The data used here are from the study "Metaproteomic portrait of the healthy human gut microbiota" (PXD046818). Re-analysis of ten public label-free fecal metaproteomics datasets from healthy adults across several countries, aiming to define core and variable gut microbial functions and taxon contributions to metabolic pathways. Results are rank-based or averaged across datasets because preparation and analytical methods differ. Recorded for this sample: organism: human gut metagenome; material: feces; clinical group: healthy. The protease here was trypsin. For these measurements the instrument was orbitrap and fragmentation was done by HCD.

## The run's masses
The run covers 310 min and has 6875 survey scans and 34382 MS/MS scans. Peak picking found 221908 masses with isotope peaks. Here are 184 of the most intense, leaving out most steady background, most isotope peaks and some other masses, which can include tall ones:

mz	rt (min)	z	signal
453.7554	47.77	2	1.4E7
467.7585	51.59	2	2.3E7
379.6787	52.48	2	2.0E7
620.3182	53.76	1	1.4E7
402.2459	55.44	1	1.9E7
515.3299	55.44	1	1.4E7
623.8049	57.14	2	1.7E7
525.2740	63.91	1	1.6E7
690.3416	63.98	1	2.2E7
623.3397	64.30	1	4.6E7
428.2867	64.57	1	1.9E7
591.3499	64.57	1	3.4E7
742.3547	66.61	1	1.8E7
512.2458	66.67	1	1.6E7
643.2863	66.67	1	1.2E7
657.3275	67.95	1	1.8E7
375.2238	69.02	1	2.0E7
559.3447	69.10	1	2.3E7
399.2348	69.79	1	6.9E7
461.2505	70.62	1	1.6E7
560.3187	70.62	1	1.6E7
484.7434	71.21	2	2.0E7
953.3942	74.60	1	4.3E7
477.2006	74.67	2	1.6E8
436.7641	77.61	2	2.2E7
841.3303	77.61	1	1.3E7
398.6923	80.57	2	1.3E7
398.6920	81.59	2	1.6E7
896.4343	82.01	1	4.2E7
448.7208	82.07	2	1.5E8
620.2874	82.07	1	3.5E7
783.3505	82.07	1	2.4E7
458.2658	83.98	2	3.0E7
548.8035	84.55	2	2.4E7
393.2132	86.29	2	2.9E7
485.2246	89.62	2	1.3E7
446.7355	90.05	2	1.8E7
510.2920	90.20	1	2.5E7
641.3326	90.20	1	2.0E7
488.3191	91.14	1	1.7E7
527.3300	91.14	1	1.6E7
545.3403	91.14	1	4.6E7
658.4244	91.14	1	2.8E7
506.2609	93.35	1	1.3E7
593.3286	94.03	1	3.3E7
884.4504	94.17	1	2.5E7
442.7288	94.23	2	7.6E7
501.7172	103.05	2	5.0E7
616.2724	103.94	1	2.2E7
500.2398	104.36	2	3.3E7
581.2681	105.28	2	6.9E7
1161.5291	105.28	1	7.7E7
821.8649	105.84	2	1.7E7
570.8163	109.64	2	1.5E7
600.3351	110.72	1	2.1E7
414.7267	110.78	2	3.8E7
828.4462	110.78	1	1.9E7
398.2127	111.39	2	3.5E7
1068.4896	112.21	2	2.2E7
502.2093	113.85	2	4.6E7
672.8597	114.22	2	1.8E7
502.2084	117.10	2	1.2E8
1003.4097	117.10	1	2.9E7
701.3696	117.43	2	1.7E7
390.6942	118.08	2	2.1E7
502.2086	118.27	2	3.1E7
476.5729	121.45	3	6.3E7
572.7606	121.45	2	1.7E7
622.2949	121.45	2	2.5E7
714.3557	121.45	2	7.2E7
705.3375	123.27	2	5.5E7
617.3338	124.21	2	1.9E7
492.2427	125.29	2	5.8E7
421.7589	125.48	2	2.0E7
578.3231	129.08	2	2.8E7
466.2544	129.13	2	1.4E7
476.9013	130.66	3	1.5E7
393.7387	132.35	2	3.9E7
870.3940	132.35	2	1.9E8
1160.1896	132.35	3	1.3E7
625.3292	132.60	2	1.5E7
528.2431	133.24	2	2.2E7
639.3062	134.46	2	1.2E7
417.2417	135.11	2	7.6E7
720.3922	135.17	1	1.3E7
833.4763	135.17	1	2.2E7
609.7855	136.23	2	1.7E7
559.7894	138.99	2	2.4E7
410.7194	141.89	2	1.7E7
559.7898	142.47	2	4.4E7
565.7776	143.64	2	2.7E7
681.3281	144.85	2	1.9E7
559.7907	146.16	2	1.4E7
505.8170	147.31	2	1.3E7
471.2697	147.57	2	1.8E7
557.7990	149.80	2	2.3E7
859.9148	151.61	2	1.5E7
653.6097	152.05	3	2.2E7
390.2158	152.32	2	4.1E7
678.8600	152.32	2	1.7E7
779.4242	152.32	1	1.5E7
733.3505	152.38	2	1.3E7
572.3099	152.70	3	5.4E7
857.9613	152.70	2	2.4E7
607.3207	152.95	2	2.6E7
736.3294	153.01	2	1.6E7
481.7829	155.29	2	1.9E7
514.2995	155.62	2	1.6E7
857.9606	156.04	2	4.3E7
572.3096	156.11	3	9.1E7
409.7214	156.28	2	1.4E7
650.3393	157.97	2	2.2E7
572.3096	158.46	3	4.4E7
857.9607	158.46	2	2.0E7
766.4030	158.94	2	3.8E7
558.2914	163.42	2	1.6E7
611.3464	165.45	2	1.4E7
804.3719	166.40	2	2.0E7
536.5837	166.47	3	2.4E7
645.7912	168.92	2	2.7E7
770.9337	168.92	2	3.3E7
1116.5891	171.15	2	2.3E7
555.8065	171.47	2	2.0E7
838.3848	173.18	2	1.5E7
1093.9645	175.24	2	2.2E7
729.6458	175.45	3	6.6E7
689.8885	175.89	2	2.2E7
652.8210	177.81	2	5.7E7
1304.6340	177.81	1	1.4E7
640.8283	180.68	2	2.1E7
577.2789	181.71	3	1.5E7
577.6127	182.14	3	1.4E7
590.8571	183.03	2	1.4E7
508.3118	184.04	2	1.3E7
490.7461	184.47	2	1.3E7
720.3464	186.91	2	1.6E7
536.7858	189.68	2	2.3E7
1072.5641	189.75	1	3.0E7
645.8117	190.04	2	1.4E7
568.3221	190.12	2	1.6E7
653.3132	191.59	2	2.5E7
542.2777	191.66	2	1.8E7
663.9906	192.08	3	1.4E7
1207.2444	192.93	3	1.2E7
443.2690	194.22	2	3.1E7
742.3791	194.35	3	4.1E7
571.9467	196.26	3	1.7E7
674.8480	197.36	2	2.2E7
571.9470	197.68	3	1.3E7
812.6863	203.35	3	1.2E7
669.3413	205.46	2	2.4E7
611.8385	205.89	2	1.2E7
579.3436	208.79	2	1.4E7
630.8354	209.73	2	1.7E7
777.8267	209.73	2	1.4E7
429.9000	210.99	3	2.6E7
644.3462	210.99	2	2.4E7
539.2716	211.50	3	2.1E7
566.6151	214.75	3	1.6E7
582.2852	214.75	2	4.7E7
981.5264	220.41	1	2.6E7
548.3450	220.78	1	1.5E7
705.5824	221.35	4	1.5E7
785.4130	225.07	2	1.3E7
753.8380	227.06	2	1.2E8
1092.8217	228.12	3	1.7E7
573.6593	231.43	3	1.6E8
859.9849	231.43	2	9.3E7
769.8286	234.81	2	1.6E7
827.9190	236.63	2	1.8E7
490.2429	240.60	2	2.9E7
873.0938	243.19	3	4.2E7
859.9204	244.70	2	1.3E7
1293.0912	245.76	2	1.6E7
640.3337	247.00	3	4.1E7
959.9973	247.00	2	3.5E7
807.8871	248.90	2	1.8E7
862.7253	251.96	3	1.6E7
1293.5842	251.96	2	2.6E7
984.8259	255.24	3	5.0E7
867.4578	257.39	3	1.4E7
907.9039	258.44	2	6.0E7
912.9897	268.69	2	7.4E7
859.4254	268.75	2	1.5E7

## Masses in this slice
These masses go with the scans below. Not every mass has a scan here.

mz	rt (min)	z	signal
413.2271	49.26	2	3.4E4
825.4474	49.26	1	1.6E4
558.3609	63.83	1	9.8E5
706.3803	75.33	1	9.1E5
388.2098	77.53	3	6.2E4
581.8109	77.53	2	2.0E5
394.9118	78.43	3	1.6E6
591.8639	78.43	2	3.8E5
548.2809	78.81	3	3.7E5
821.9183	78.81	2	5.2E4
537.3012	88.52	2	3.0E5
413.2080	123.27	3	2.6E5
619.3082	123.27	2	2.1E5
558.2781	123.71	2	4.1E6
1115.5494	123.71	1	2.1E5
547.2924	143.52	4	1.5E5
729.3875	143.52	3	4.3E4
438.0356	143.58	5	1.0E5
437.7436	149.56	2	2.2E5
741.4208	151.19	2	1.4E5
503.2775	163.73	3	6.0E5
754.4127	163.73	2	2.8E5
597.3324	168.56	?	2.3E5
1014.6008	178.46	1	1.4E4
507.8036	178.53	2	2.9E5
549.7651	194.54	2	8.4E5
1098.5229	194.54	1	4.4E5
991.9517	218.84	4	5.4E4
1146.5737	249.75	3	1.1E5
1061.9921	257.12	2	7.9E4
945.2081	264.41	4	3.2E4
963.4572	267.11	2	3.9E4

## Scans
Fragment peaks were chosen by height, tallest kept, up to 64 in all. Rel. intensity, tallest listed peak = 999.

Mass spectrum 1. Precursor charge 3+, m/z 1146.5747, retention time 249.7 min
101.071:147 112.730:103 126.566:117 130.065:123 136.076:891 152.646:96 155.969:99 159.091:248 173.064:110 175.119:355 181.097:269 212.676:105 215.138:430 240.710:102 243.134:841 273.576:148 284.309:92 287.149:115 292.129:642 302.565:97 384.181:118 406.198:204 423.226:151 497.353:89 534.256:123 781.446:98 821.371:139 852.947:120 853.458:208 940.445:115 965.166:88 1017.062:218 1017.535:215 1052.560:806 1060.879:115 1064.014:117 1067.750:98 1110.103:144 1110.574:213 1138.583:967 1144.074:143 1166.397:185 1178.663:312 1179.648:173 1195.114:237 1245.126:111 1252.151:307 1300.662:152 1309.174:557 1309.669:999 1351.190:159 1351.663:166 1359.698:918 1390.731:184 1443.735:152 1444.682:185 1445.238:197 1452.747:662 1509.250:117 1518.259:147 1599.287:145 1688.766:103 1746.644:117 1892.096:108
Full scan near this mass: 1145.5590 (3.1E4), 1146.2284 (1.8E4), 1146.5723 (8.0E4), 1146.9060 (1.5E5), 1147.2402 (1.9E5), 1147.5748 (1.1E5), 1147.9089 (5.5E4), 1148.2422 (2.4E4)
Best match: LEYQWTNNIGDANTIGTRPDNGLLSLGVSYR
Probability: 0.90
Competing matches: nothing close
Fragment annotation: 101.071 [immonium Q]; 136.076 [immonium Y]; 159.091 [immonium W]; 175.119 [y1]; 215.138 [a2]; 243.134 [b2]; 292.129 [YQ internal]; 406.198 [b3]; 534.256 [b4]; 852.947 [y16^2+]; 1052.560 [y20^2+]; 1064.014 [b19-18^2+]; 1138.583 [y22^2+]; 1178.663 [y11]; 1195.114 [y23^2+]; 1252.151 [y24^2+]; 1300.662 [y25-17^2+]; 1309.174 [y25^2+]; 1309.669 [y25^2+ isotope]; 1351.190 [y26-17^2+]; 1359.698 [y26^2+]; 1390.731 [y13]; 1443.735 [y27-18^2+]; 1452.747 [y27^2+]

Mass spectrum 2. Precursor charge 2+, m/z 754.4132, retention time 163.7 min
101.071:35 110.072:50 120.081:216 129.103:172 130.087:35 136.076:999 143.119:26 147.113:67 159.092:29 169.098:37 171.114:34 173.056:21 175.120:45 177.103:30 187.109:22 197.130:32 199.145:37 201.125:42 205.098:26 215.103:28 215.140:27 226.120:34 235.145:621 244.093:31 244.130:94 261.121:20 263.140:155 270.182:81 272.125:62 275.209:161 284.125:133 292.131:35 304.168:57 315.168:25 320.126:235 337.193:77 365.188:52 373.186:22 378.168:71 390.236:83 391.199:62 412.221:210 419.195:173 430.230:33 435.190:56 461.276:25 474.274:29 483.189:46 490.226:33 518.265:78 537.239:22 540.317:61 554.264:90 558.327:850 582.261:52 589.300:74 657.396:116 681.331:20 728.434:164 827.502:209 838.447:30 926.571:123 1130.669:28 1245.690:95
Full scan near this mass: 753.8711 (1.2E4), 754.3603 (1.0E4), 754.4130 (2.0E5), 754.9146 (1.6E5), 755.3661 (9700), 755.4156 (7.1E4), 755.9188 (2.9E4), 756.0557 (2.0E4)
Best match: YVDGFVVAVPADKK
Probability: 0.99
Competing matches: nothing close
Fragment annotation: 120.081 [immonium F]; 129.103 [y1-18]; 130.087 [y1-17]; 136.076 [immonium Y]; 143.119 [VA-28 internal]; 147.113 [y1]; 169.098 [PA internal]; 171.114 [VA internal]; 173.056 [DG internal]; 177.103 [GF-28 internal]; 187.109 [VD-28 internal]; 197.130 [VP internal]; 199.145 [VV internal]; 205.098 [GF internal]; 215.103 [VD internal]; 235.145 [a2]; 244.130 [DK internal]; 263.140 [b2]; 270.182 [VVA internal]; 272.125 [VDG internal]; 275.209 [y2]; 284.125 [PAD internal]; 304.168 [GFV internal]; 315.168 [ADK internal]; 320.126 [DGF internal]; 378.168 [b3]; 390.236 [y3]; 412.221 [PADK internal]; 419.195 [VDGF internal]; 435.190 [b4]; 461.276 [y4]; 540.317 [y5-18]; 554.264 [a5]; 558.327 [y5]; 582.261 [b5]; 657.396 [y6]; 681.331 [b6]; 728.434 [y7]; 827.502 [y8]; 926.571 [y9]; 1130.669 [y11]; 1245.690 [y12]

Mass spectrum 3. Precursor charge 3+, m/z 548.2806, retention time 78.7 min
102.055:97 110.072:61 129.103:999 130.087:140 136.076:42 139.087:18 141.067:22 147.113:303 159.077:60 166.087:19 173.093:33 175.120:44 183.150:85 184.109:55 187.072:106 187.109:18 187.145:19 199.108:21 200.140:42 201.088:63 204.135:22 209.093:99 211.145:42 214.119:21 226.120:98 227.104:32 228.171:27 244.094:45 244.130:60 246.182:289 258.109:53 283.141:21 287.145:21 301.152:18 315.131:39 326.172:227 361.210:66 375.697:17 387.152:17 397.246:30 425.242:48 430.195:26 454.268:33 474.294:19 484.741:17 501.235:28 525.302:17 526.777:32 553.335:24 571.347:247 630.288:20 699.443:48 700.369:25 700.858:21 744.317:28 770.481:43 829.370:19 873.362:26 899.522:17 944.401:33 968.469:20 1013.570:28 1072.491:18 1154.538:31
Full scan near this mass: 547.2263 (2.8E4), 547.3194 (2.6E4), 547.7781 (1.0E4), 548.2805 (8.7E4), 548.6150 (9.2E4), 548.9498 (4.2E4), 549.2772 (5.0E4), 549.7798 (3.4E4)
Best match: DKGEAENEAKPIDVK
Probability: 0.99
Competing matches: nothing close
Fragment annotation: 102.055 [immonium E]; 129.103 [y1-18]; 130.087 [y1-17]; 147.113 [y1]; 226.120 [b2-18]; 227.104 [b2-17]; 228.171 [y2-18]; 244.130 [b2]; 246.182 [y2]; 258.109 [GEA internal]; 283.141 [b3-18]; 301.152 [b3]; 315.131 [AEN internal]; 326.172 [PID internal]; 361.210 [y3]; 387.152 [GEAE internal]; 425.242 [PIDV internal]; 430.195 [b4]; 454.268 [KPID internal]; 474.294 [y4]; 501.235 [b5]; 553.335 [y5-18]; 571.347 [y5]; 699.443 [y6]; 744.317 [b7]; 770.481 [y7]; 873.362 [b8]; 899.522 [y8]; 944.401 [b9]; 1013.570 [y9]; 1072.491 [b10]

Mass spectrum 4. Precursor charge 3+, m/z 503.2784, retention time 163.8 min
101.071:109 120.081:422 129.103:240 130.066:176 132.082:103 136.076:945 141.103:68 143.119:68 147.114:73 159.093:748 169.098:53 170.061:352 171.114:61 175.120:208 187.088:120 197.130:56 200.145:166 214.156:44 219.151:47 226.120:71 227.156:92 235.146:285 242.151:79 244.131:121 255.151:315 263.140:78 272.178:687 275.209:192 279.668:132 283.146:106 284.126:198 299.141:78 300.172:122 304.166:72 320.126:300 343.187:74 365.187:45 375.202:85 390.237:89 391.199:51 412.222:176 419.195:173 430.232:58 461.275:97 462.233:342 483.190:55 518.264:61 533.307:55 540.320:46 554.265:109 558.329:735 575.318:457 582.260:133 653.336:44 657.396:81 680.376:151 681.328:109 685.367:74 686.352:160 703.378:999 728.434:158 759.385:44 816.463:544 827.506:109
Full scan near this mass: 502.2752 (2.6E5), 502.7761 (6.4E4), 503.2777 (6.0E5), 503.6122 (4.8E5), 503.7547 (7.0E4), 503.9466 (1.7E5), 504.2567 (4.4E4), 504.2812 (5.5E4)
The same neutral mass as scan 2, in a different charge state and at about the same time. Shared peaks include that scan's y1, y2, y3, y4, y5, y6, y7 and y8.
Best match: YVDGFVVAVPADKK
Probability: 0.99
Competing matches: nothing close
Fragment annotation: 120.081 [immonium F]; 129.103 [y1-18]; 136.076 [immonium Y]; 147.114 [y1]; 235.146 [a2]; 263.140 [b2]; 275.209 [y2]; 279.668 [y5^2+]; 284.126 [PAD internal]; 304.166 [GFV internal]; 320.126 [DGF internal]; 390.237 [y3]; 412.222 [PADK internal]; 419.195 [VDGF internal]; 461.275 [y4]; 540.320 [y5-18]; 554.265 [a5]; 558.329 [y5]; 582.260 [b5]; 653.336 [a6]; 657.396 [y6]; 681.328 [b6]; 728.434 [y7]; 827.506 [y8]

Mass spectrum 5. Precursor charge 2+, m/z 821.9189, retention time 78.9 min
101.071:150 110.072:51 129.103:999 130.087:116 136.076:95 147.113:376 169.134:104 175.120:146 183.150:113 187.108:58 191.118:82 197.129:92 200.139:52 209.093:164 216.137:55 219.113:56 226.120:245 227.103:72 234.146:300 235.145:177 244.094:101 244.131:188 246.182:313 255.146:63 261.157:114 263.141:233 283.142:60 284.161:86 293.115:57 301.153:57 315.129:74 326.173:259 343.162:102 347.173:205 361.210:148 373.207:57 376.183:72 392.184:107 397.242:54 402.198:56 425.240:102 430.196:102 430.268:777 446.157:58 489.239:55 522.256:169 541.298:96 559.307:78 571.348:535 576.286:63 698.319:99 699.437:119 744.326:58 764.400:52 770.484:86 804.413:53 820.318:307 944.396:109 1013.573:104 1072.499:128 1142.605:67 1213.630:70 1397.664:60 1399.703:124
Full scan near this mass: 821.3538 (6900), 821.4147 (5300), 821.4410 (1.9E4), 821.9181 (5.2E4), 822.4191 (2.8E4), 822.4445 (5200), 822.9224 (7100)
The same neutral mass as scan 3, at another charge and at about the same time. Shared peaks include that scan's b10, y1, y2, y3, y5, y6, y7 and y9.
Best match: DKGEAENEAKPIDVK
Probability: 0.99
Competing matches: nothing close
Fragment annotation: 129.103 [y1-18]; 130.087 [y1-17]; 147.113 [y1]; 216.137 [a2]; 226.120 [b2-18]; 227.103 [b2-17]; 244.131 [b2]; 246.182 [y2]; 283.142 [b3-18]; 301.153 [b3]; 315.129 [AEN internal]; 326.173 [PID internal]; 361.210 [y3]; 402.198 [a4]; 425.240 [PIDV internal]; 430.196 [b4]; 571.348 [y5]; 699.437 [y6]; 744.326 [b7]; 764.400 [y14^2+]; 770.484 [y7]; 944.396 [b9]; 1013.573 [y9]; 1072.499 [b10]; 1142.605 [y10]; 1213.630 [y11]; 1397.664 [b13]; 1399.703 [y13]

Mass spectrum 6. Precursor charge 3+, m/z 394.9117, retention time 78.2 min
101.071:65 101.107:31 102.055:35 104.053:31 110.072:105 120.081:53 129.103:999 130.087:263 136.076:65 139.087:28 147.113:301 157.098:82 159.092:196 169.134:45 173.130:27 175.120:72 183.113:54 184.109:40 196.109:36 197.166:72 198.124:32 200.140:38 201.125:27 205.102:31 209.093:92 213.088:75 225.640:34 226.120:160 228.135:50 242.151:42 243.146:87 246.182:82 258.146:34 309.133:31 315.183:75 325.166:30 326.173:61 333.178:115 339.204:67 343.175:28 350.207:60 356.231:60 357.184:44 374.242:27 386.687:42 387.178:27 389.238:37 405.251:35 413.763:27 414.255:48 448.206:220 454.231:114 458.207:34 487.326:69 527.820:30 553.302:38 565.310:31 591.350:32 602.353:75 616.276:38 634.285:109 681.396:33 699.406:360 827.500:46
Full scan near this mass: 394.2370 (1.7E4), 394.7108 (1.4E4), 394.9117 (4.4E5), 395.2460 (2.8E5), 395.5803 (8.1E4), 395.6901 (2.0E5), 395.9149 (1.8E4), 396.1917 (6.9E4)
Best match: KLNKPDLQVK
Probability: 0.90
Competing matches: KNLKPDLQVK [0.05]
Fragment annotation (best match): 101.071 [immonium Q]; 101.107 [a1]; 129.103 [y1-18]; 130.087 [y1-17]; 147.113 [y1]; 246.182 [y2]; 326.173 [PDL internal]; 339.204 [b3-17]; 350.207 [y6^2+]; 356.231 [b3]; 374.242 [y3]; 389.238 [prec-17^3+]; 405.251 [b7^2+]; 414.255 [y7^2+]; 454.231 [PDLQ internal]; 487.326 [y4]; 527.820 [y9^2+]; 553.302 [PDLQV internal]; 602.353 [y5]; 681.396 [y6-18]; 699.406 [y6]; 827.500 [y7]

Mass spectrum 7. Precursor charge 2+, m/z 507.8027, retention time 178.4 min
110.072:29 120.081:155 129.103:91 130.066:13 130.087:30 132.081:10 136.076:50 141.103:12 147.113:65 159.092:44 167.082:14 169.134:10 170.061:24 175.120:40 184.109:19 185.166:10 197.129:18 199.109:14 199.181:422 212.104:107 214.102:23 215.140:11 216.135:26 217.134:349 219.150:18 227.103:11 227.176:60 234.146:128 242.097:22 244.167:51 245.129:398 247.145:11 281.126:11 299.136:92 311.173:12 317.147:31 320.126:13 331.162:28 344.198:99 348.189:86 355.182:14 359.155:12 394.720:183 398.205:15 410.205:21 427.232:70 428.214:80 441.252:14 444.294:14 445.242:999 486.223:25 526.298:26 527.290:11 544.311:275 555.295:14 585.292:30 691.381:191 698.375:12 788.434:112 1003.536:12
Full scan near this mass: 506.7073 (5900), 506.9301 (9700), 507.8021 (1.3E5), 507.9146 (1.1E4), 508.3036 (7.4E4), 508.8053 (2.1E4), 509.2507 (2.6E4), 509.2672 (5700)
Best match: LIPFVPNSK
Probability: 0.99
Competing matches: nothing close
Fragment annotation: 120.081 [immonium F]; 129.103 [y1-18]; 130.087 [y1-17]; 147.113 [y1]; 169.134 [VP-28 internal]; 184.109 [PN-28 internal]; 197.129 [VP internal]; 199.181 [a2]; 212.104 [PN internal]; 216.135 [y2-18]; 217.134 [PF-28 internal]; 219.150 [FV-28 internal]; 227.176 [b2]; 234.146 [y2]; 245.129 [PF internal]; 247.145 [FV internal]; 281.126 [PNS-18 internal]; 299.136 [PNS internal]; 311.173 [VPN internal]; 331.162 [y3-17]; 344.198 [PFV internal]; 348.189 [y3]; 394.720 [y7^2+]; 398.205 [VPNS internal]; 427.232 [y4-18]; 428.214 [y4-17]; 441.252 [PFVP internal]; 445.242 [y4]; 526.298 [y5-18]; 544.311 [y5]; 555.295 [PFVPN internal]; 691.381 [y6]; 788.434 [y7]

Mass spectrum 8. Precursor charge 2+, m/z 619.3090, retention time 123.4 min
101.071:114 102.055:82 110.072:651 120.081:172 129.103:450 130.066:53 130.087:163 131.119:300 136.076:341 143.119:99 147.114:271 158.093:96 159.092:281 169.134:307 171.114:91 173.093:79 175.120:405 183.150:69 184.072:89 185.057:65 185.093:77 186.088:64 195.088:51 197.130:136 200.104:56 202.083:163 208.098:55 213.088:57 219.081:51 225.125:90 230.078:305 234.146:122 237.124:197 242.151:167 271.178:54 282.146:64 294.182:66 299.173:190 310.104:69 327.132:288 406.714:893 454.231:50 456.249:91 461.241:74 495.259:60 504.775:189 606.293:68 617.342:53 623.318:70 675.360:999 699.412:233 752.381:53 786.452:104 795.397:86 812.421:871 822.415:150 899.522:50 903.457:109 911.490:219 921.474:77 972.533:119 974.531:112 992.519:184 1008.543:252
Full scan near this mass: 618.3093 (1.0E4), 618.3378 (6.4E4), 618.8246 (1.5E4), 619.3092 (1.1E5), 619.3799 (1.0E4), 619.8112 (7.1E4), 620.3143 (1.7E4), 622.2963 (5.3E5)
Best match: NDPVHGGSWIR
Probability: 0.99
Competing matches: nothing close
Fragment annotation: 110.072 [immonium H]; 158.093 [y1-17]; 159.092 [immonium W]; 169.134 [PV-28 internal]; 175.120 [y1]; 185.093 [DP-28 internal]; 195.088 [HG internal]; 197.130 [PV internal]; 202.083 [a2]; 213.088 [DP internal]; 230.078 [b2]; 271.178 [y2-17]; 310.104 [b3-17]; 327.132 [b3]; 406.714 [y7^2+]; 456.249 [y8^2+]; 504.775 [y9^2+]; 675.360 [y6]; 795.397 [y7-17]; 812.421 [y7]; 911.490 [y8]; 1008.543 [y9]

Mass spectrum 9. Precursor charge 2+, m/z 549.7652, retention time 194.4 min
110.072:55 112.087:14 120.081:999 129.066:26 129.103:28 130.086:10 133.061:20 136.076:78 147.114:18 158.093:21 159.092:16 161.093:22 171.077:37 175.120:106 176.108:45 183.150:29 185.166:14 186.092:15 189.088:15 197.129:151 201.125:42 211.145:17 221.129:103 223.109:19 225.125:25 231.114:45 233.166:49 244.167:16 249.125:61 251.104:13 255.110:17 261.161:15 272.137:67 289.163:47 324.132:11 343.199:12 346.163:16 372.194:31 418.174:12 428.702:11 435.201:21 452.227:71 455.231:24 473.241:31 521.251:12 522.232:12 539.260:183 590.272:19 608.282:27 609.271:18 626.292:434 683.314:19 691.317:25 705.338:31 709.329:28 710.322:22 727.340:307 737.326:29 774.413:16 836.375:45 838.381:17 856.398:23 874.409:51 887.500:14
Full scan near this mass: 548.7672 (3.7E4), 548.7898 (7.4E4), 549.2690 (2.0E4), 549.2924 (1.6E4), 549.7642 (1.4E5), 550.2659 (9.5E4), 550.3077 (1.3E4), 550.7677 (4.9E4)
Best match: [-17.0265]-QIFTSSYNR
Probability: 0.99
Competing matches: nothing close
Fragment annotation: 112.087 [immonium R-17]; 120.081 [immonium F]; 136.076 [immonium Y]; 158.093 [y1-17]; 161.093 [TS-28 internal]; 171.077 [TS-18 internal]; 175.120 [y1]; 189.088 [TS internal]; 197.129 [a2]; 221.129 [FT-28 internal]; 223.109 [SY-28 internal]; 225.125 [b2]; 231.114 [FT-18 internal]; 233.166 [IF-28 internal]; 249.125 [FT internal]; 251.104 [SY internal]; 261.161 [IF internal]; 272.137 [y2-17]; 289.163 [y2]; 372.194 [b3]; 428.702 [y7-18^2+]; 435.201 [y3-17]; 452.227 [y3]; 455.231 [b4-18]; 473.241 [b4]; 521.251 [y4-18]; 522.232 [y4-17]; 539.260 [y4]; 608.282 [y5-18]; 609.271 [y5-17]; 626.292 [y5]; 709.329 [y6-18]; 727.340 [y6]; 856.398 [y7-18]; 874.409 [y7]

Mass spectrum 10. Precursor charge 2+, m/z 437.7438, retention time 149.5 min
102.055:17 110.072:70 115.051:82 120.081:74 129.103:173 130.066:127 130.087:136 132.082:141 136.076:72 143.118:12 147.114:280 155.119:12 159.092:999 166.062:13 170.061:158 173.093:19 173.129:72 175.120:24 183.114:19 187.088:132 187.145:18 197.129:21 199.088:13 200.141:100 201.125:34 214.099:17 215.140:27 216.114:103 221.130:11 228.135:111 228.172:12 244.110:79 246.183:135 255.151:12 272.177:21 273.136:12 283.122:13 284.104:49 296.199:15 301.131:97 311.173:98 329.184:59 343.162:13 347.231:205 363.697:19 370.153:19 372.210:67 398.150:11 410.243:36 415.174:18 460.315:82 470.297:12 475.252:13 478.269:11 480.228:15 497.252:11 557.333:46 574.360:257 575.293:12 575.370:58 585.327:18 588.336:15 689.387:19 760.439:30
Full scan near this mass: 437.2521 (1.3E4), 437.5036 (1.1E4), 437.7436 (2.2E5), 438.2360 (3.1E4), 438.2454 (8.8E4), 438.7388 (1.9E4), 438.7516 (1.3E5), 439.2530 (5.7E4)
Best match: NWNLSLK
Probability: 0.35
Competing matches: NWLNSLK [0.35]
Fragment annotation (best match): 129.103 [y1-18]; 130.087 [y1-17]; 147.114 [y1]; 159.092 [immonium W]; 173.129 [LS-28 internal]; 183.114 [LS-18 internal]; 200.141 [NL-28 internal]; 201.125 [LS internal]; 228.135 [NL internal]; 273.136 [a2]; 283.122 [b2-18]; 284.104 [b2-17]; 301.131 [b2]; 347.231 [y3]; 372.210 [y6-17^2+]; 398.150 [b3-17]; 415.174 [b3]; 460.315 [y4]; 557.333 [y5-17]; 574.360 [y5]; 760.439 [y6]

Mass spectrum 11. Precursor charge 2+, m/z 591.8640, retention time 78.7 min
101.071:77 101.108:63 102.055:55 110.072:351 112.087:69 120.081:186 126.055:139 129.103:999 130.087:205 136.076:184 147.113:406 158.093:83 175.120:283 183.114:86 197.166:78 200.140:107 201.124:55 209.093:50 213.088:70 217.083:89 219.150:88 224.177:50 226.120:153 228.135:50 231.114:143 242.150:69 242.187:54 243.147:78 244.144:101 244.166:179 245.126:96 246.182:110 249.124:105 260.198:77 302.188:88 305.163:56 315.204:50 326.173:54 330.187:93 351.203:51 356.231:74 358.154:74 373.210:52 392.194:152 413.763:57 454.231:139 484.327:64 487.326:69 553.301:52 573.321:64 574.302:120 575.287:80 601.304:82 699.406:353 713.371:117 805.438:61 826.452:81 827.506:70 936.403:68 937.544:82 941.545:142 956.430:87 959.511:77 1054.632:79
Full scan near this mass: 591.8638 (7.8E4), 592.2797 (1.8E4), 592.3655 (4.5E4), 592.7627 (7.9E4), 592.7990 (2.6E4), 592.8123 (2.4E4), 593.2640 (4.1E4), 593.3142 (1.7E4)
The same neutral mass as scan 6, at another charge. Recurring here: that scan's b3, y1, y2, y4, y6 and y7.
Best match: KLNKPDLQVK
Probability: 0.99
Competing matches: nothing close
Fragment annotation: 101.071 [immonium Q]; 101.108 [a1]; 129.103 [y1-18]; 130.087 [y1-17]; 147.113 [y1]; 224.177 [b2-18]; 242.187 [b2]; 246.182 [y2]; 326.173 [PDL internal]; 356.231 [b3]; 454.231 [PDLQ internal]; 484.327 [b4]; 487.326 [y4]; 553.301 [PDLQV internal]; 699.406 [y6]; 827.506 [y7]; 937.544 [b8]; 941.545 [y8]; 1054.632 [y9]

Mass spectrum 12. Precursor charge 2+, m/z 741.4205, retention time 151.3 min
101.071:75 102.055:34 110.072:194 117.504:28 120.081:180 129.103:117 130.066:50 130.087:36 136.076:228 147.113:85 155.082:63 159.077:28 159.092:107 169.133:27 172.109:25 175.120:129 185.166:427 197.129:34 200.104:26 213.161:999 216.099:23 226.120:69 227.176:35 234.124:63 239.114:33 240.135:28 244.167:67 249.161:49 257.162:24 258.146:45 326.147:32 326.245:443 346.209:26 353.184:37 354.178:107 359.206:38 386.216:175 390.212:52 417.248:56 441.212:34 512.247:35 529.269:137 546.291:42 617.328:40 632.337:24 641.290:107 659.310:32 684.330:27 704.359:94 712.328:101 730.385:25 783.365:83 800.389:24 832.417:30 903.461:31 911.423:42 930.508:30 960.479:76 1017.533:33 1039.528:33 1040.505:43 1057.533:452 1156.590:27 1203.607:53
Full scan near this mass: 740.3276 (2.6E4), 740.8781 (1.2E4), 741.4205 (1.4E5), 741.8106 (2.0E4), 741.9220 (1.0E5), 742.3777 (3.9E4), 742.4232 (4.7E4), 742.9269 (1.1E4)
Best match: VILVPGAQSAEAAQK
Probability: 0.99
Competing matches: nothing close
Fragment annotation: 101.071 [immonium Q]; 102.055 [immonium E]; 129.103 [y1-18]; 130.087 [y1-17]; 147.113 [y1]; 155.082 [PG internal]; 159.077 [SA internal]; 169.133 [VP-28 internal]; 172.109 [AQ-28 internal]; 185.166 [a2]; 197.129 [VP internal]; 200.104 [AQ internal]; 213.161 [b2]; 216.099 [QS internal]; 226.120 [PGA internal]; 227.176 [IL internal]; 257.162 [y2-18]; 258.146 [y2-17]; 326.245 [b3]; 346.209 [y3]; 354.178 [PGAQ internal]; 417.248 [y4]; 441.212 [PGAQS internal]; 512.247 [PGAQSA internal]; 529.269 [y11^2+]; 546.291 [y5]; 617.328 [y6]; 704.359 [y7]; 832.417 [y8]; 903.461 [y9]; 960.479 [y10]; 1039.528 [y11-18]; 1040.505 [y11-17]; 1057.533 [y11]; 1156.590 [y12]

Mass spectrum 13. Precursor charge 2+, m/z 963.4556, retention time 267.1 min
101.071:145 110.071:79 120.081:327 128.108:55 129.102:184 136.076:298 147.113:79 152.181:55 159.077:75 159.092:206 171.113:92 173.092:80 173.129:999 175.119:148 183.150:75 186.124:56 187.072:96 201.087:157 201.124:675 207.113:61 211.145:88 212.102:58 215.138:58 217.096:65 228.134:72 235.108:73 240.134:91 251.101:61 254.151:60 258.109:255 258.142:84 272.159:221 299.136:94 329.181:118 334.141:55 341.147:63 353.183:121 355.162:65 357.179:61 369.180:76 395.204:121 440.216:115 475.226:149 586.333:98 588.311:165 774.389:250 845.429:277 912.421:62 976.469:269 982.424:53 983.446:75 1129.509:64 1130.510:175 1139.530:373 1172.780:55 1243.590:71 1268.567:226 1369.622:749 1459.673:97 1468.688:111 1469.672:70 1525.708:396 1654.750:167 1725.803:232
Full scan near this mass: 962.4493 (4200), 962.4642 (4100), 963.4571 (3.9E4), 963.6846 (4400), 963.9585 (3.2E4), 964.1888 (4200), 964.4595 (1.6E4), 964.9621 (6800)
Best match: TVAEGVTEYMAWLNRDA
Probability: 0.99
Competing matches: nothing close
Fragment annotation: 136.076 [immonium Y]; 159.092 [immonium W]; 171.113 [VA internal]; 173.092 [AE-28 internal]; 173.129 [a2]; 187.072 [y2-18]; 201.087 [AE internal]; 201.124 [b2]; 228.134 [LN internal]; 254.151 [b3-18]; 258.109 [AEG internal]; 272.159 [b3]; 357.179 [VAEG internal]; 440.216 [b5-18]; 475.226 [y4]; 588.311 [y5]; 774.389 [y6]; 845.429 [y7]; 976.469 [y8]; 1139.530 [y9]; 1268.567 [y10]; 1369.622 [y11]; 1468.688 [y12]; 1525.708 [y13]; 1654.750 [y14]; 1725.803 [y15]

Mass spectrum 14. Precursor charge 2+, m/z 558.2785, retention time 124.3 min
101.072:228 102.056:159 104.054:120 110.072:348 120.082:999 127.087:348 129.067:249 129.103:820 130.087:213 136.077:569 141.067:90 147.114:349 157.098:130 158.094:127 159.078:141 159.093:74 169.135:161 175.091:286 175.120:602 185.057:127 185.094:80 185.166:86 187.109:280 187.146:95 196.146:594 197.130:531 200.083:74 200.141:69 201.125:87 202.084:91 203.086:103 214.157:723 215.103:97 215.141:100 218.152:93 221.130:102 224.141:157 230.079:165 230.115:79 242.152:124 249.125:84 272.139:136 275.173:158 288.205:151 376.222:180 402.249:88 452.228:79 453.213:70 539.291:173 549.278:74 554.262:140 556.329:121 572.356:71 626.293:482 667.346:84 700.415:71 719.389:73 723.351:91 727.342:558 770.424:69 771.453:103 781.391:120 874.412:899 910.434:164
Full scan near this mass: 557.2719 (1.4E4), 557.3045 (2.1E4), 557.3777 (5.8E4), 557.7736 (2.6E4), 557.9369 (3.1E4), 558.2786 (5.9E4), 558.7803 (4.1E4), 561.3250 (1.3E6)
Relative to scan 9, the neutral mass is about 17.03 Da heavier. Recurring here: that scan's y1, y3, y5, y6 and y7. Moved by the same mass: scan 9's b2 to 242.152.
Best match: QIFTSSYNR
Probability: 0.99
Competing matches: nothing close
Fragment annotation: 101.072 [a1]; 120.082 [immonium F]; 136.077 [immonium Y]; 158.094 [y1-17]; 175.120 [y1]; 214.157 [a2]; 221.130 [FT-28 internal]; 224.141 [b2-18]; 242.152 [b2]; 249.125 [FT internal]; 272.139 [y2-17]; 452.228 [y3]; 549.278 [prec-18^2+]; 626.293 [y5]; 727.342 [y6]; 874.412 [y7]

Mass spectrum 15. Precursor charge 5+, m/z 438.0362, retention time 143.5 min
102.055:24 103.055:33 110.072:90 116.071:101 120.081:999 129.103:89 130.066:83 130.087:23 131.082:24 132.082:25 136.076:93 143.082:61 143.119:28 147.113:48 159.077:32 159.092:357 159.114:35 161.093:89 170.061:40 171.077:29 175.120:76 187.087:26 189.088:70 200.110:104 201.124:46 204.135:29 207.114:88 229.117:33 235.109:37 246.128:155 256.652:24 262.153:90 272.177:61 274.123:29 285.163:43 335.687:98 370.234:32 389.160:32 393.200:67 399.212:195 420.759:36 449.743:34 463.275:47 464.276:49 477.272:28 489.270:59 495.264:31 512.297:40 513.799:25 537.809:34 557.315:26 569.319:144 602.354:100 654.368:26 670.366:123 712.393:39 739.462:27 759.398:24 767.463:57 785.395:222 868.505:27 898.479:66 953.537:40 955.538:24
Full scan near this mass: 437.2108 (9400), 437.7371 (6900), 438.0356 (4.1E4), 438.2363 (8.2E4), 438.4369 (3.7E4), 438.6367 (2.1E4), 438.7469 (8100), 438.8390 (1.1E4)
Best match: FSTGGSKRPAIWIDTGIHSR
Probability: 0.99
Competing matches: nothing close
Fragment annotation: 110.072 [immonium H]; 120.081 [immonium F]; 131.082 [TG-28 internal]; 159.077 [TG internal]; 159.092 [immonium W]; 161.093 [ST-28 internal]; 171.077 [ST-18 internal]; 175.120 [y1]; 189.088 [ST internal]; 200.110 [y3^2+]; 201.124 [ID-28 internal]; 207.114 [a2]; 229.117 [ID internal]; 235.109 [b2]; 256.652 [y4^2+]; 262.153 [y2]; 285.163 [y5^2+]; 335.687 [y6^2+]; 393.200 [y7^2+]; 399.212 [y3]; 449.743 [y8^2+]; 495.264 [b10^2+]; 512.297 [y4]; 569.319 [y5]; 670.366 [y6]; 785.395 [y7]; 898.479 [y8]

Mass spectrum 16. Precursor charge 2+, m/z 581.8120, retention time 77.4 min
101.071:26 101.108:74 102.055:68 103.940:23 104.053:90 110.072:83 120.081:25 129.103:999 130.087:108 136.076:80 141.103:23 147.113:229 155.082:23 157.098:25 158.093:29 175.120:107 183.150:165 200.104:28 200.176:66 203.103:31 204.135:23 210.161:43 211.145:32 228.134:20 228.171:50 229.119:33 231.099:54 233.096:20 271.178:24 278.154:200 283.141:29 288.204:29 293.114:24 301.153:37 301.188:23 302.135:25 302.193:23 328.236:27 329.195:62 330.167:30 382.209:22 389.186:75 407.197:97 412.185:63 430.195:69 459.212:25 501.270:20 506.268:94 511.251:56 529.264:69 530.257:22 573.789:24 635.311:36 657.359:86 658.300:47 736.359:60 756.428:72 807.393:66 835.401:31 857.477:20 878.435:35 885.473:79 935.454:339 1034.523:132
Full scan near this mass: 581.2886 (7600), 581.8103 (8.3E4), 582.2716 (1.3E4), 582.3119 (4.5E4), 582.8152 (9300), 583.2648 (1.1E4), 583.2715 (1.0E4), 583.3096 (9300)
Best match: KVGAATEVEMK
Probability: 0.99
Competing matches: nothing close
Fragment annotation: 101.108 [a1]; 102.055 [immonium E]; 104.053 [immonium M]; 129.103 [y1-18]; 130.087 [y1-17]; 147.113 [y1]; 157.098 [VG internal]; 200.104 [GAA internal]; 200.176 [a2]; 203.103 [TE-28 internal]; 210.161 [b2-18]; 211.145 [b2-17]; 228.134 [VGA internal]; 228.171 [b2]; 229.119 [EV internal]; 231.099 [TE internal]; 278.154 [y2]; 301.153 [GAAT internal]; 302.135 [ATE internal]; 330.167 [TEV internal]; 389.186 [y3-18]; 407.197 [y3]; 459.212 [TEVE internal]; 506.268 [y4]; 635.311 [y5]; 657.359 [b7]; 736.359 [y6]; 756.428 [b8]; 807.393 [y7]; 857.477 [a9]; 878.435 [y8]; 885.473 [b9]; 935.454 [y9]; 1034.523 [y10]

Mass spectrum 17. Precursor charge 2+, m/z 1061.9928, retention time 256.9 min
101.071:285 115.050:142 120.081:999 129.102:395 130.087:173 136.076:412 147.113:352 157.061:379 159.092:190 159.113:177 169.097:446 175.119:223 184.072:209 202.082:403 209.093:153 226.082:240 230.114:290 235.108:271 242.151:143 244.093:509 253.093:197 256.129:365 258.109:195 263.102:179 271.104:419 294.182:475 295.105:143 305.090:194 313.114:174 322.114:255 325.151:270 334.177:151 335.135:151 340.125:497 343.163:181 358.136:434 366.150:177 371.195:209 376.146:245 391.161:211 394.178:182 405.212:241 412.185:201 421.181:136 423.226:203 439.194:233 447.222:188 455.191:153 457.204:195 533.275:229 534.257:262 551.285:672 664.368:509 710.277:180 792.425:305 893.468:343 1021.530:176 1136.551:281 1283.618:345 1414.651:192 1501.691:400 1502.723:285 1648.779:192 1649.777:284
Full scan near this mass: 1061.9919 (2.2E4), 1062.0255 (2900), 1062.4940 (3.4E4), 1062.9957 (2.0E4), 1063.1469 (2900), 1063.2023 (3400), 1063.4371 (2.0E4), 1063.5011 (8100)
Best match: GGSSSVFSMFDQTQIQEFK
Probability: 0.99
Competing matches: nothing close
Fragment annotation: 101.071 [immonium Q]; 115.050 [b2]; 120.081 [immonium F]; 129.102 [y1-18]; 130.087 [y1-17]; 147.113 [y1]; 184.072 [b3-18]; 202.082 [b3]; 230.114 [QT internal]; 235.108 [FS internal]; 242.151 [QI internal]; 244.093 [DQ internal]; 258.109 [QE internal]; 263.102 [FD internal]; 271.104 [b4-18]; 294.182 [y2]; 334.177 [SVF internal]; 358.136 [b5-18]; 366.150 [FSM internal]; 371.195 [IQE internal]; 376.146 [b5]; 391.161 [FDQ internal]; 405.212 [y3-18]; 423.226 [y3]; 457.204 [b6-18]; 533.275 [y4-18]; 534.257 [y4-17]; 551.285 [y4]; 664.368 [y5]; 792.425 [y6]; 893.468 [y7]; 1021.530 [y8]; 1136.551 [y9]; 1283.618 [y10]; 1414.651 [y11]; 1501.691 [y12]; 1648.779 [y13]; 1649.777 [y13 isotope]

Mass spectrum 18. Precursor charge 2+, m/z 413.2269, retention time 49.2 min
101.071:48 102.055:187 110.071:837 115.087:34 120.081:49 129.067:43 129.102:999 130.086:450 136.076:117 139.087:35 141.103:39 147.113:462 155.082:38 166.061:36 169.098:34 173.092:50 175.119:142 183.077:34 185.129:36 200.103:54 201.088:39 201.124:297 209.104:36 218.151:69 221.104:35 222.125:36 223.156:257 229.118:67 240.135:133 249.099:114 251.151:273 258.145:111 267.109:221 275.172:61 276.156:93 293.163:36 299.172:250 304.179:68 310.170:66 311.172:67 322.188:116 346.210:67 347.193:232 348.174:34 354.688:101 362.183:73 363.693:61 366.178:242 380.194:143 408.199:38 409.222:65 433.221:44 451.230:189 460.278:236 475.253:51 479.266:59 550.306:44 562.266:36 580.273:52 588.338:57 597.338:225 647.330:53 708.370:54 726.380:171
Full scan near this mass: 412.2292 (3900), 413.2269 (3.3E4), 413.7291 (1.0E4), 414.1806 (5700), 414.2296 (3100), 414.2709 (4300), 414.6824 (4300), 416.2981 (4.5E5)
Best match: VEHLAEK
Probability: 0.98
Competing matches: nothing close
Fragment annotation: 102.055 [immonium E]; 110.071 [immonium H]; 129.102 [y1-18]; 130.086 [y1-17]; 147.113 [y1]; 173.092 [AE-28 internal]; 183.077 [AE-18 internal]; 185.129 [LA internal]; 201.088 [AE internal]; 201.124 [a2]; 223.156 [HL-28 internal]; 229.118 [b2]; 240.135 [b4^2+]; 249.099 [EH-18 internal]; 251.151 [HL internal]; 258.145 [y2-18]; 267.109 [EH internal]; 276.156 [y2]; 299.172 [y5^2+]; 322.188 [HLA internal]; 347.193 [y3]; 354.688 [y6-18^2+]; 362.183 [EHL-18 internal]; 363.693 [y6^2+]; 366.178 [b3]; 380.194 [EHL internal]; 451.230 [EHLA internal]; 460.278 [y4]; 479.266 [b4]; 597.338 [y5]; 708.370 [y6-18]; 726.380 [y6]

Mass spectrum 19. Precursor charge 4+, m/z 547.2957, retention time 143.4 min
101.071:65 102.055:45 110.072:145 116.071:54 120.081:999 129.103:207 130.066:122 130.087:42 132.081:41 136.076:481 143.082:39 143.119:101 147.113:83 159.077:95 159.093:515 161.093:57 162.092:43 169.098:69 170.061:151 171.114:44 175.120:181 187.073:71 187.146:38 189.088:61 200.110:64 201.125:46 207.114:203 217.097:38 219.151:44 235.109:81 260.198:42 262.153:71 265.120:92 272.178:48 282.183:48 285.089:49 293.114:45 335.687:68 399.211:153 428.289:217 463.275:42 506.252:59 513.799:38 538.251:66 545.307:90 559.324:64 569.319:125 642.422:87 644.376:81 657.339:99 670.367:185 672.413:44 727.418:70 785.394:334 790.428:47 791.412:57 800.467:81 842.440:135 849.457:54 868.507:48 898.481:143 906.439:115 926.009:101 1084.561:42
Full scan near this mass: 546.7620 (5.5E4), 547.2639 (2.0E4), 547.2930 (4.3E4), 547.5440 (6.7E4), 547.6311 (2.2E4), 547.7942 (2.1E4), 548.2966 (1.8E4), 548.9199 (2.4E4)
The same neutral mass as scan 15, in a different charge state and at about the same time. Recurring here: scan 15's y2, y3, y3^2+, y5, y6, y6^2+, y7 and y8.
Best match: FSTGGSKRPAIWIDTGIHSR
Probability: 0.99
Competing matches: nothing close
Fragment annotation: 110.072 [immonium H]; 120.081 [immonium F]; 143.119 [GI-28 internal]; 159.077 [TG internal]; 159.093 [immonium W]; 161.093 [ST-28 internal]; 169.098 [PA internal]; 171.114 [GI internal]; 175.120 [y1]; 189.088 [ST internal]; 200.110 [y3^2+]; 207.114 [a2]; 217.097 [b2-18]; 235.109 [b2]; 262.153 [y2]; 282.183 [PAI internal]; 335.687 [y6^2+]; 399.211 [y3]; 569.319 [y5]; 670.367 [y6]; 785.394 [y7]; 898.481 [y8]; 926.009 [y17^2+]; 1084.561 [y9]

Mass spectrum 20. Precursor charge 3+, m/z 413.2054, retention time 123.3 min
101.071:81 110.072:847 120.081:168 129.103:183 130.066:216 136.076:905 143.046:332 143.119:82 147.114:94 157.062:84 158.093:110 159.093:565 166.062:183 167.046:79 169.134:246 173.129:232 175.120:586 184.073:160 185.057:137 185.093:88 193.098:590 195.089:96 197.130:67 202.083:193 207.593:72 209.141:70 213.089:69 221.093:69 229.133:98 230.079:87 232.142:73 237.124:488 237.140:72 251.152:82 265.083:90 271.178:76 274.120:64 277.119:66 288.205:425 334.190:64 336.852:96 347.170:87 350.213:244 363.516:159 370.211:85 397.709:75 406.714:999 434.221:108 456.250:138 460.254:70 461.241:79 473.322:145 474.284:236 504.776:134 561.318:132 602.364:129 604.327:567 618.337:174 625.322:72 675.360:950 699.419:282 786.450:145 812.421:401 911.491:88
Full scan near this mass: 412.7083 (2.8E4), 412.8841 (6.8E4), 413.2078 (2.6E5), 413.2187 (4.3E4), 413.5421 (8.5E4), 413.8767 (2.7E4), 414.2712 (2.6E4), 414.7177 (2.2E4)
The same neutral mass as scan 8, in a different charge state and at about the same time. The peaks in common include scan 8's b2, y1, y6, y7, y7^2+, y8, y8^2+ and y9^2+.
Best match: NDPVHGGSWIR
Probability: 0.99
Competing matches: nothing close
Fragment annotation: 110.072 [immonium H]; 158.093 [y1-17]; 159.093 [immonium W]; 169.134 [PV-28 internal]; 175.120 [y1]; 185.093 [DP-28 internal]; 195.089 [HG internal]; 197.130 [PV internal]; 202.083 [a2]; 213.089 [DP internal]; 229.133 [y3-17^2+]; 230.079 [b2]; 271.178 [y2-17]; 274.120 [SW internal]; 288.205 [y2]; 334.190 [PVH internal]; 336.852 [y9^3+]; 397.709 [y7-18^2+]; 406.714 [y7^2+]; 456.250 [y8^2+]; 474.284 [y3]; 504.776 [y9^2+]; 561.318 [y4]; 618.337 [y5]; 675.360 [y6]; 812.421 [y7]; 911.491 [y8]

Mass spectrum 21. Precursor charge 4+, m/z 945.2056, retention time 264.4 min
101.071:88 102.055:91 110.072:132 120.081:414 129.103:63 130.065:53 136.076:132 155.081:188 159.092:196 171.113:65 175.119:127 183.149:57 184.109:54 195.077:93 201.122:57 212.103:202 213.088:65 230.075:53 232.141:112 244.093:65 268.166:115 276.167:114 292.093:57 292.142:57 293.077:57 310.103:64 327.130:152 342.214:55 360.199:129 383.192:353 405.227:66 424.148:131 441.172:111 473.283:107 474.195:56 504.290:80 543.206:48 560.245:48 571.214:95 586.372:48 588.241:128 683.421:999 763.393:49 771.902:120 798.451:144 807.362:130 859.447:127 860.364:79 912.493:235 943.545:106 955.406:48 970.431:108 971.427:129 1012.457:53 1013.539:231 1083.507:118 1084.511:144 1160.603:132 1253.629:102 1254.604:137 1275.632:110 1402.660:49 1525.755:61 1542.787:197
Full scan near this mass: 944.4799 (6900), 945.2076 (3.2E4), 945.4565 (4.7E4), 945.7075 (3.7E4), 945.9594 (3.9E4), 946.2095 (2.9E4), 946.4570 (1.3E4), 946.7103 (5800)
Best match: NPDNFFAENEQAAFHPGHIVPGLDFTNDPLLQGR
Probability: 0.99
Competing matches: nothing close
Fragment annotation: 101.071 [immonium Q]; 102.055 [immonium E]; 110.072 [immonium H]; 120.081 [immonium F]; 155.081 [PG internal]; 171.113 [GL internal]; 175.119 [y1]; 184.109 [a2]; 195.077 [b2-17]; 212.103 [b2]; 213.088 [PD internal]; 230.075 [DN internal]; 232.141 [y2]; 244.093 [EN internal]; 268.166 [PGL internal]; 292.142 [HPG internal]; 310.103 [b3-17]; 327.130 [b3]; 342.214 [y6^2+]; 360.199 [y3]; 383.192 [PGLD internal]; 405.227 [PGHI internal]; 424.148 [b4-17]; 441.172 [b4]; 473.283 [y4]; 474.195 [PDNF internal]; 504.290 [PGHIV internal]; 560.245 [a5]; 571.214 [b5-17]; 586.372 [y5]; 588.241 [b5]; 683.421 [y6]; 763.393 [y14-17^2+]; 771.902 [y14^2+]; 798.451 [y7]; 912.493 [y8]; 1013.539 [y9]; 1160.603 [y10]; 1275.632 [y11]; 1525.755 [y14-17]; 1542.787 [y14]

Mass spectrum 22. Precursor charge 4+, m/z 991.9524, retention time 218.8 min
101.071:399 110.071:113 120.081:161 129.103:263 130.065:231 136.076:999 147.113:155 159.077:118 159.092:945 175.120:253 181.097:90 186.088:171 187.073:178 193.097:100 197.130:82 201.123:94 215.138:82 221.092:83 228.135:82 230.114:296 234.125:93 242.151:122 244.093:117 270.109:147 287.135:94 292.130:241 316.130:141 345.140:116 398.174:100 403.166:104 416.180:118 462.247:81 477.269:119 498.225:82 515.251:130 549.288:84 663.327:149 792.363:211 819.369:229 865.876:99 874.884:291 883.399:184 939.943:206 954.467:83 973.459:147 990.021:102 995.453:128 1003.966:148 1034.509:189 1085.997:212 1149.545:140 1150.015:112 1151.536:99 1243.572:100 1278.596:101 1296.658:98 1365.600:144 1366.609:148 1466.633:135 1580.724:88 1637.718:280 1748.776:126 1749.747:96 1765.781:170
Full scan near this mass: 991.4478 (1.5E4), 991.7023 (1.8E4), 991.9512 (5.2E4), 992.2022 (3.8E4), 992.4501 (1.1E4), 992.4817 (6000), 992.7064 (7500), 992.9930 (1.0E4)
Best match: GETQVTDQLTGYGQWEYQIQGNTSEDNKENSWTR isolated at M+2
Probability: 0.90
Competing matches: nothing close
Fragment annotation: 101.071 [immonium Q]; 136.076 [immonium Y]; 159.077 [a2]; 159.092 [immonium W]; 175.120 [y1]; 186.088 [GQ internal]; 187.073 [b2]; 193.097 [GY-28 internal]; 201.123 [VT internal]; 221.092 [GY internal]; 228.135 [QV internal]; 230.114 [TQ internal]; 242.151 [QL internal]; 244.093 [DQ internal]; 270.109 [b3-18]; 292.130 [YQ internal]; 316.130 [WE internal]; 345.140 [TDQ internal]; 398.174 [b4-18]; 416.180 [b4]; 462.247 [y3]; 498.225 [b5-17]; 515.251 [b5]; 549.288 [y4]; 663.327 [y5]; 792.363 [y6]; 819.369 [y14^2+]; 874.884 [y15-17^2+]; 883.399 [y15^2+]; 939.943 [y16^2+]; 954.467 [b9-18]; 995.453 [y17-17^2+]; 1003.966 [y17^2+]; 1034.509 [y8]; 1149.545 [y9]; 1150.015 [y19^2+]; 1278.596 [y10]; 1365.600 [y11]; 1366.609 [y11 isotope]; 1466.633 [y12]; 1580.724 [y13]; 1637.718 [y14]; 1748.776 [y15-17]; 1765.781 [y15]

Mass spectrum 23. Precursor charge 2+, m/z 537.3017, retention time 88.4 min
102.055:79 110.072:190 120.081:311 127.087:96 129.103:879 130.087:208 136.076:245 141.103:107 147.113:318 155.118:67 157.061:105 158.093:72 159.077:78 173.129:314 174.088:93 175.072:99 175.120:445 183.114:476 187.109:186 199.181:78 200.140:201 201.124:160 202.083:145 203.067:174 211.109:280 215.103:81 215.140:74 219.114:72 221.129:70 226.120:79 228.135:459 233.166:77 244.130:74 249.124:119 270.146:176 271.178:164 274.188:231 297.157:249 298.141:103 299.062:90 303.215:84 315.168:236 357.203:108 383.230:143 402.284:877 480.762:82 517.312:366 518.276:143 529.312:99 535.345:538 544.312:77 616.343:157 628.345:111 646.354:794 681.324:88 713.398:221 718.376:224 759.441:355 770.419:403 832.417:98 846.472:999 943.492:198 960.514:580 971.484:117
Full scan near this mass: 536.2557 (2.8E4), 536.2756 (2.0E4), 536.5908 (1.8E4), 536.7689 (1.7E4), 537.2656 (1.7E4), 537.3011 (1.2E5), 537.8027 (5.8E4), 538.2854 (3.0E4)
Best match: LNSLEDVRK
Probability: 0.99
Competing matches: nothing close
Fragment annotation: 102.055 [immonium E]; 129.103 [y1-18]; 130.087 [y1-17]; 147.113 [y1]; 173.129 [SL-28 internal]; 174.088 [NS-28 internal]; 183.114 [SL-18 internal]; 187.109 [DV-28 internal]; 200.140 [a2]; 201.124 [SL internal]; 202.083 [NS internal]; 211.109 [b2-17]; 215.103 [DV internal]; 228.135 [b2]; 297.157 [b3-18]; 298.141 [b3-17]; 303.215 [y2]; 315.168 [b3]; 402.284 [y3]; 480.762 [y8^2+]; 517.312 [y4]; 628.345 [y5-18]; 646.354 [y5]; 759.441 [y6]; 846.472 [y7]; 943.492 [y8-17]; 960.514 [y8]

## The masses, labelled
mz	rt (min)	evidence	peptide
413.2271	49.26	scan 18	VEHLAEK
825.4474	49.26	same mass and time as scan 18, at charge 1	VEHLAEK
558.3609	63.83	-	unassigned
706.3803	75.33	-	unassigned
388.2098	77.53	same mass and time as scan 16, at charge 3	KVGAATEVEMK
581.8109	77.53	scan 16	KVGAATEVEMK
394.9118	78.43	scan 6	KLNKPDLQVK
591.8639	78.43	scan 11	KLNKPDLQVK
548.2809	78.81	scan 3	DKGEAENEAKPIDVK
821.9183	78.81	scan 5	DKGEAENEAKPIDVK
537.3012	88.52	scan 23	LNSLEDVRK
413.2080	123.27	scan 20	NDPVHGGSWIR
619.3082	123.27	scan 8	NDPVHGGSWIR
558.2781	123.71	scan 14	QIFTSSYNR
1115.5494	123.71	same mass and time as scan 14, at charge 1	QIFTSSYNR
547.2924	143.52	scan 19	FSTGGSKRPAIWIDTGIHSR
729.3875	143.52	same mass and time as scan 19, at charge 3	FSTGGSKRPAIWIDTGIHSR
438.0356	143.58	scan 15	FSTGGSKRPAIWIDTGIHSR
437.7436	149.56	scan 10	NWNLSLK (only a guess)
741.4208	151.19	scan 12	VILVPGAQSAEAAQK
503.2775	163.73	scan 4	YVDGFVVAVPADKK
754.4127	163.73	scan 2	YVDGFVVAVPADKK
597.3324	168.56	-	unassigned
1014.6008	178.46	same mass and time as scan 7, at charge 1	LIPFVPNSK
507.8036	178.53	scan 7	LIPFVPNSK
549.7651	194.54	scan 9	[-17.0265]-QIFTSSYNR
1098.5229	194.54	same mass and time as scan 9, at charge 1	[-17.0265]-QIFTSSYNR
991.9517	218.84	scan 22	GETQVTDQLTGYGQWEYQIQGNTSEDNKENSWTR isolated at M+2
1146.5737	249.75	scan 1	LEYQWTNNIGDANTIGTRPDNGLLSLGVSYR
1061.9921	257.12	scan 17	GGSSSVFSMFDQTQIQEFK
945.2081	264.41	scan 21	NPDNFFAENEQAAFHPGHIVPGLDFTNDPLLQGR
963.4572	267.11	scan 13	TVAEGVTEYMAWLNRDA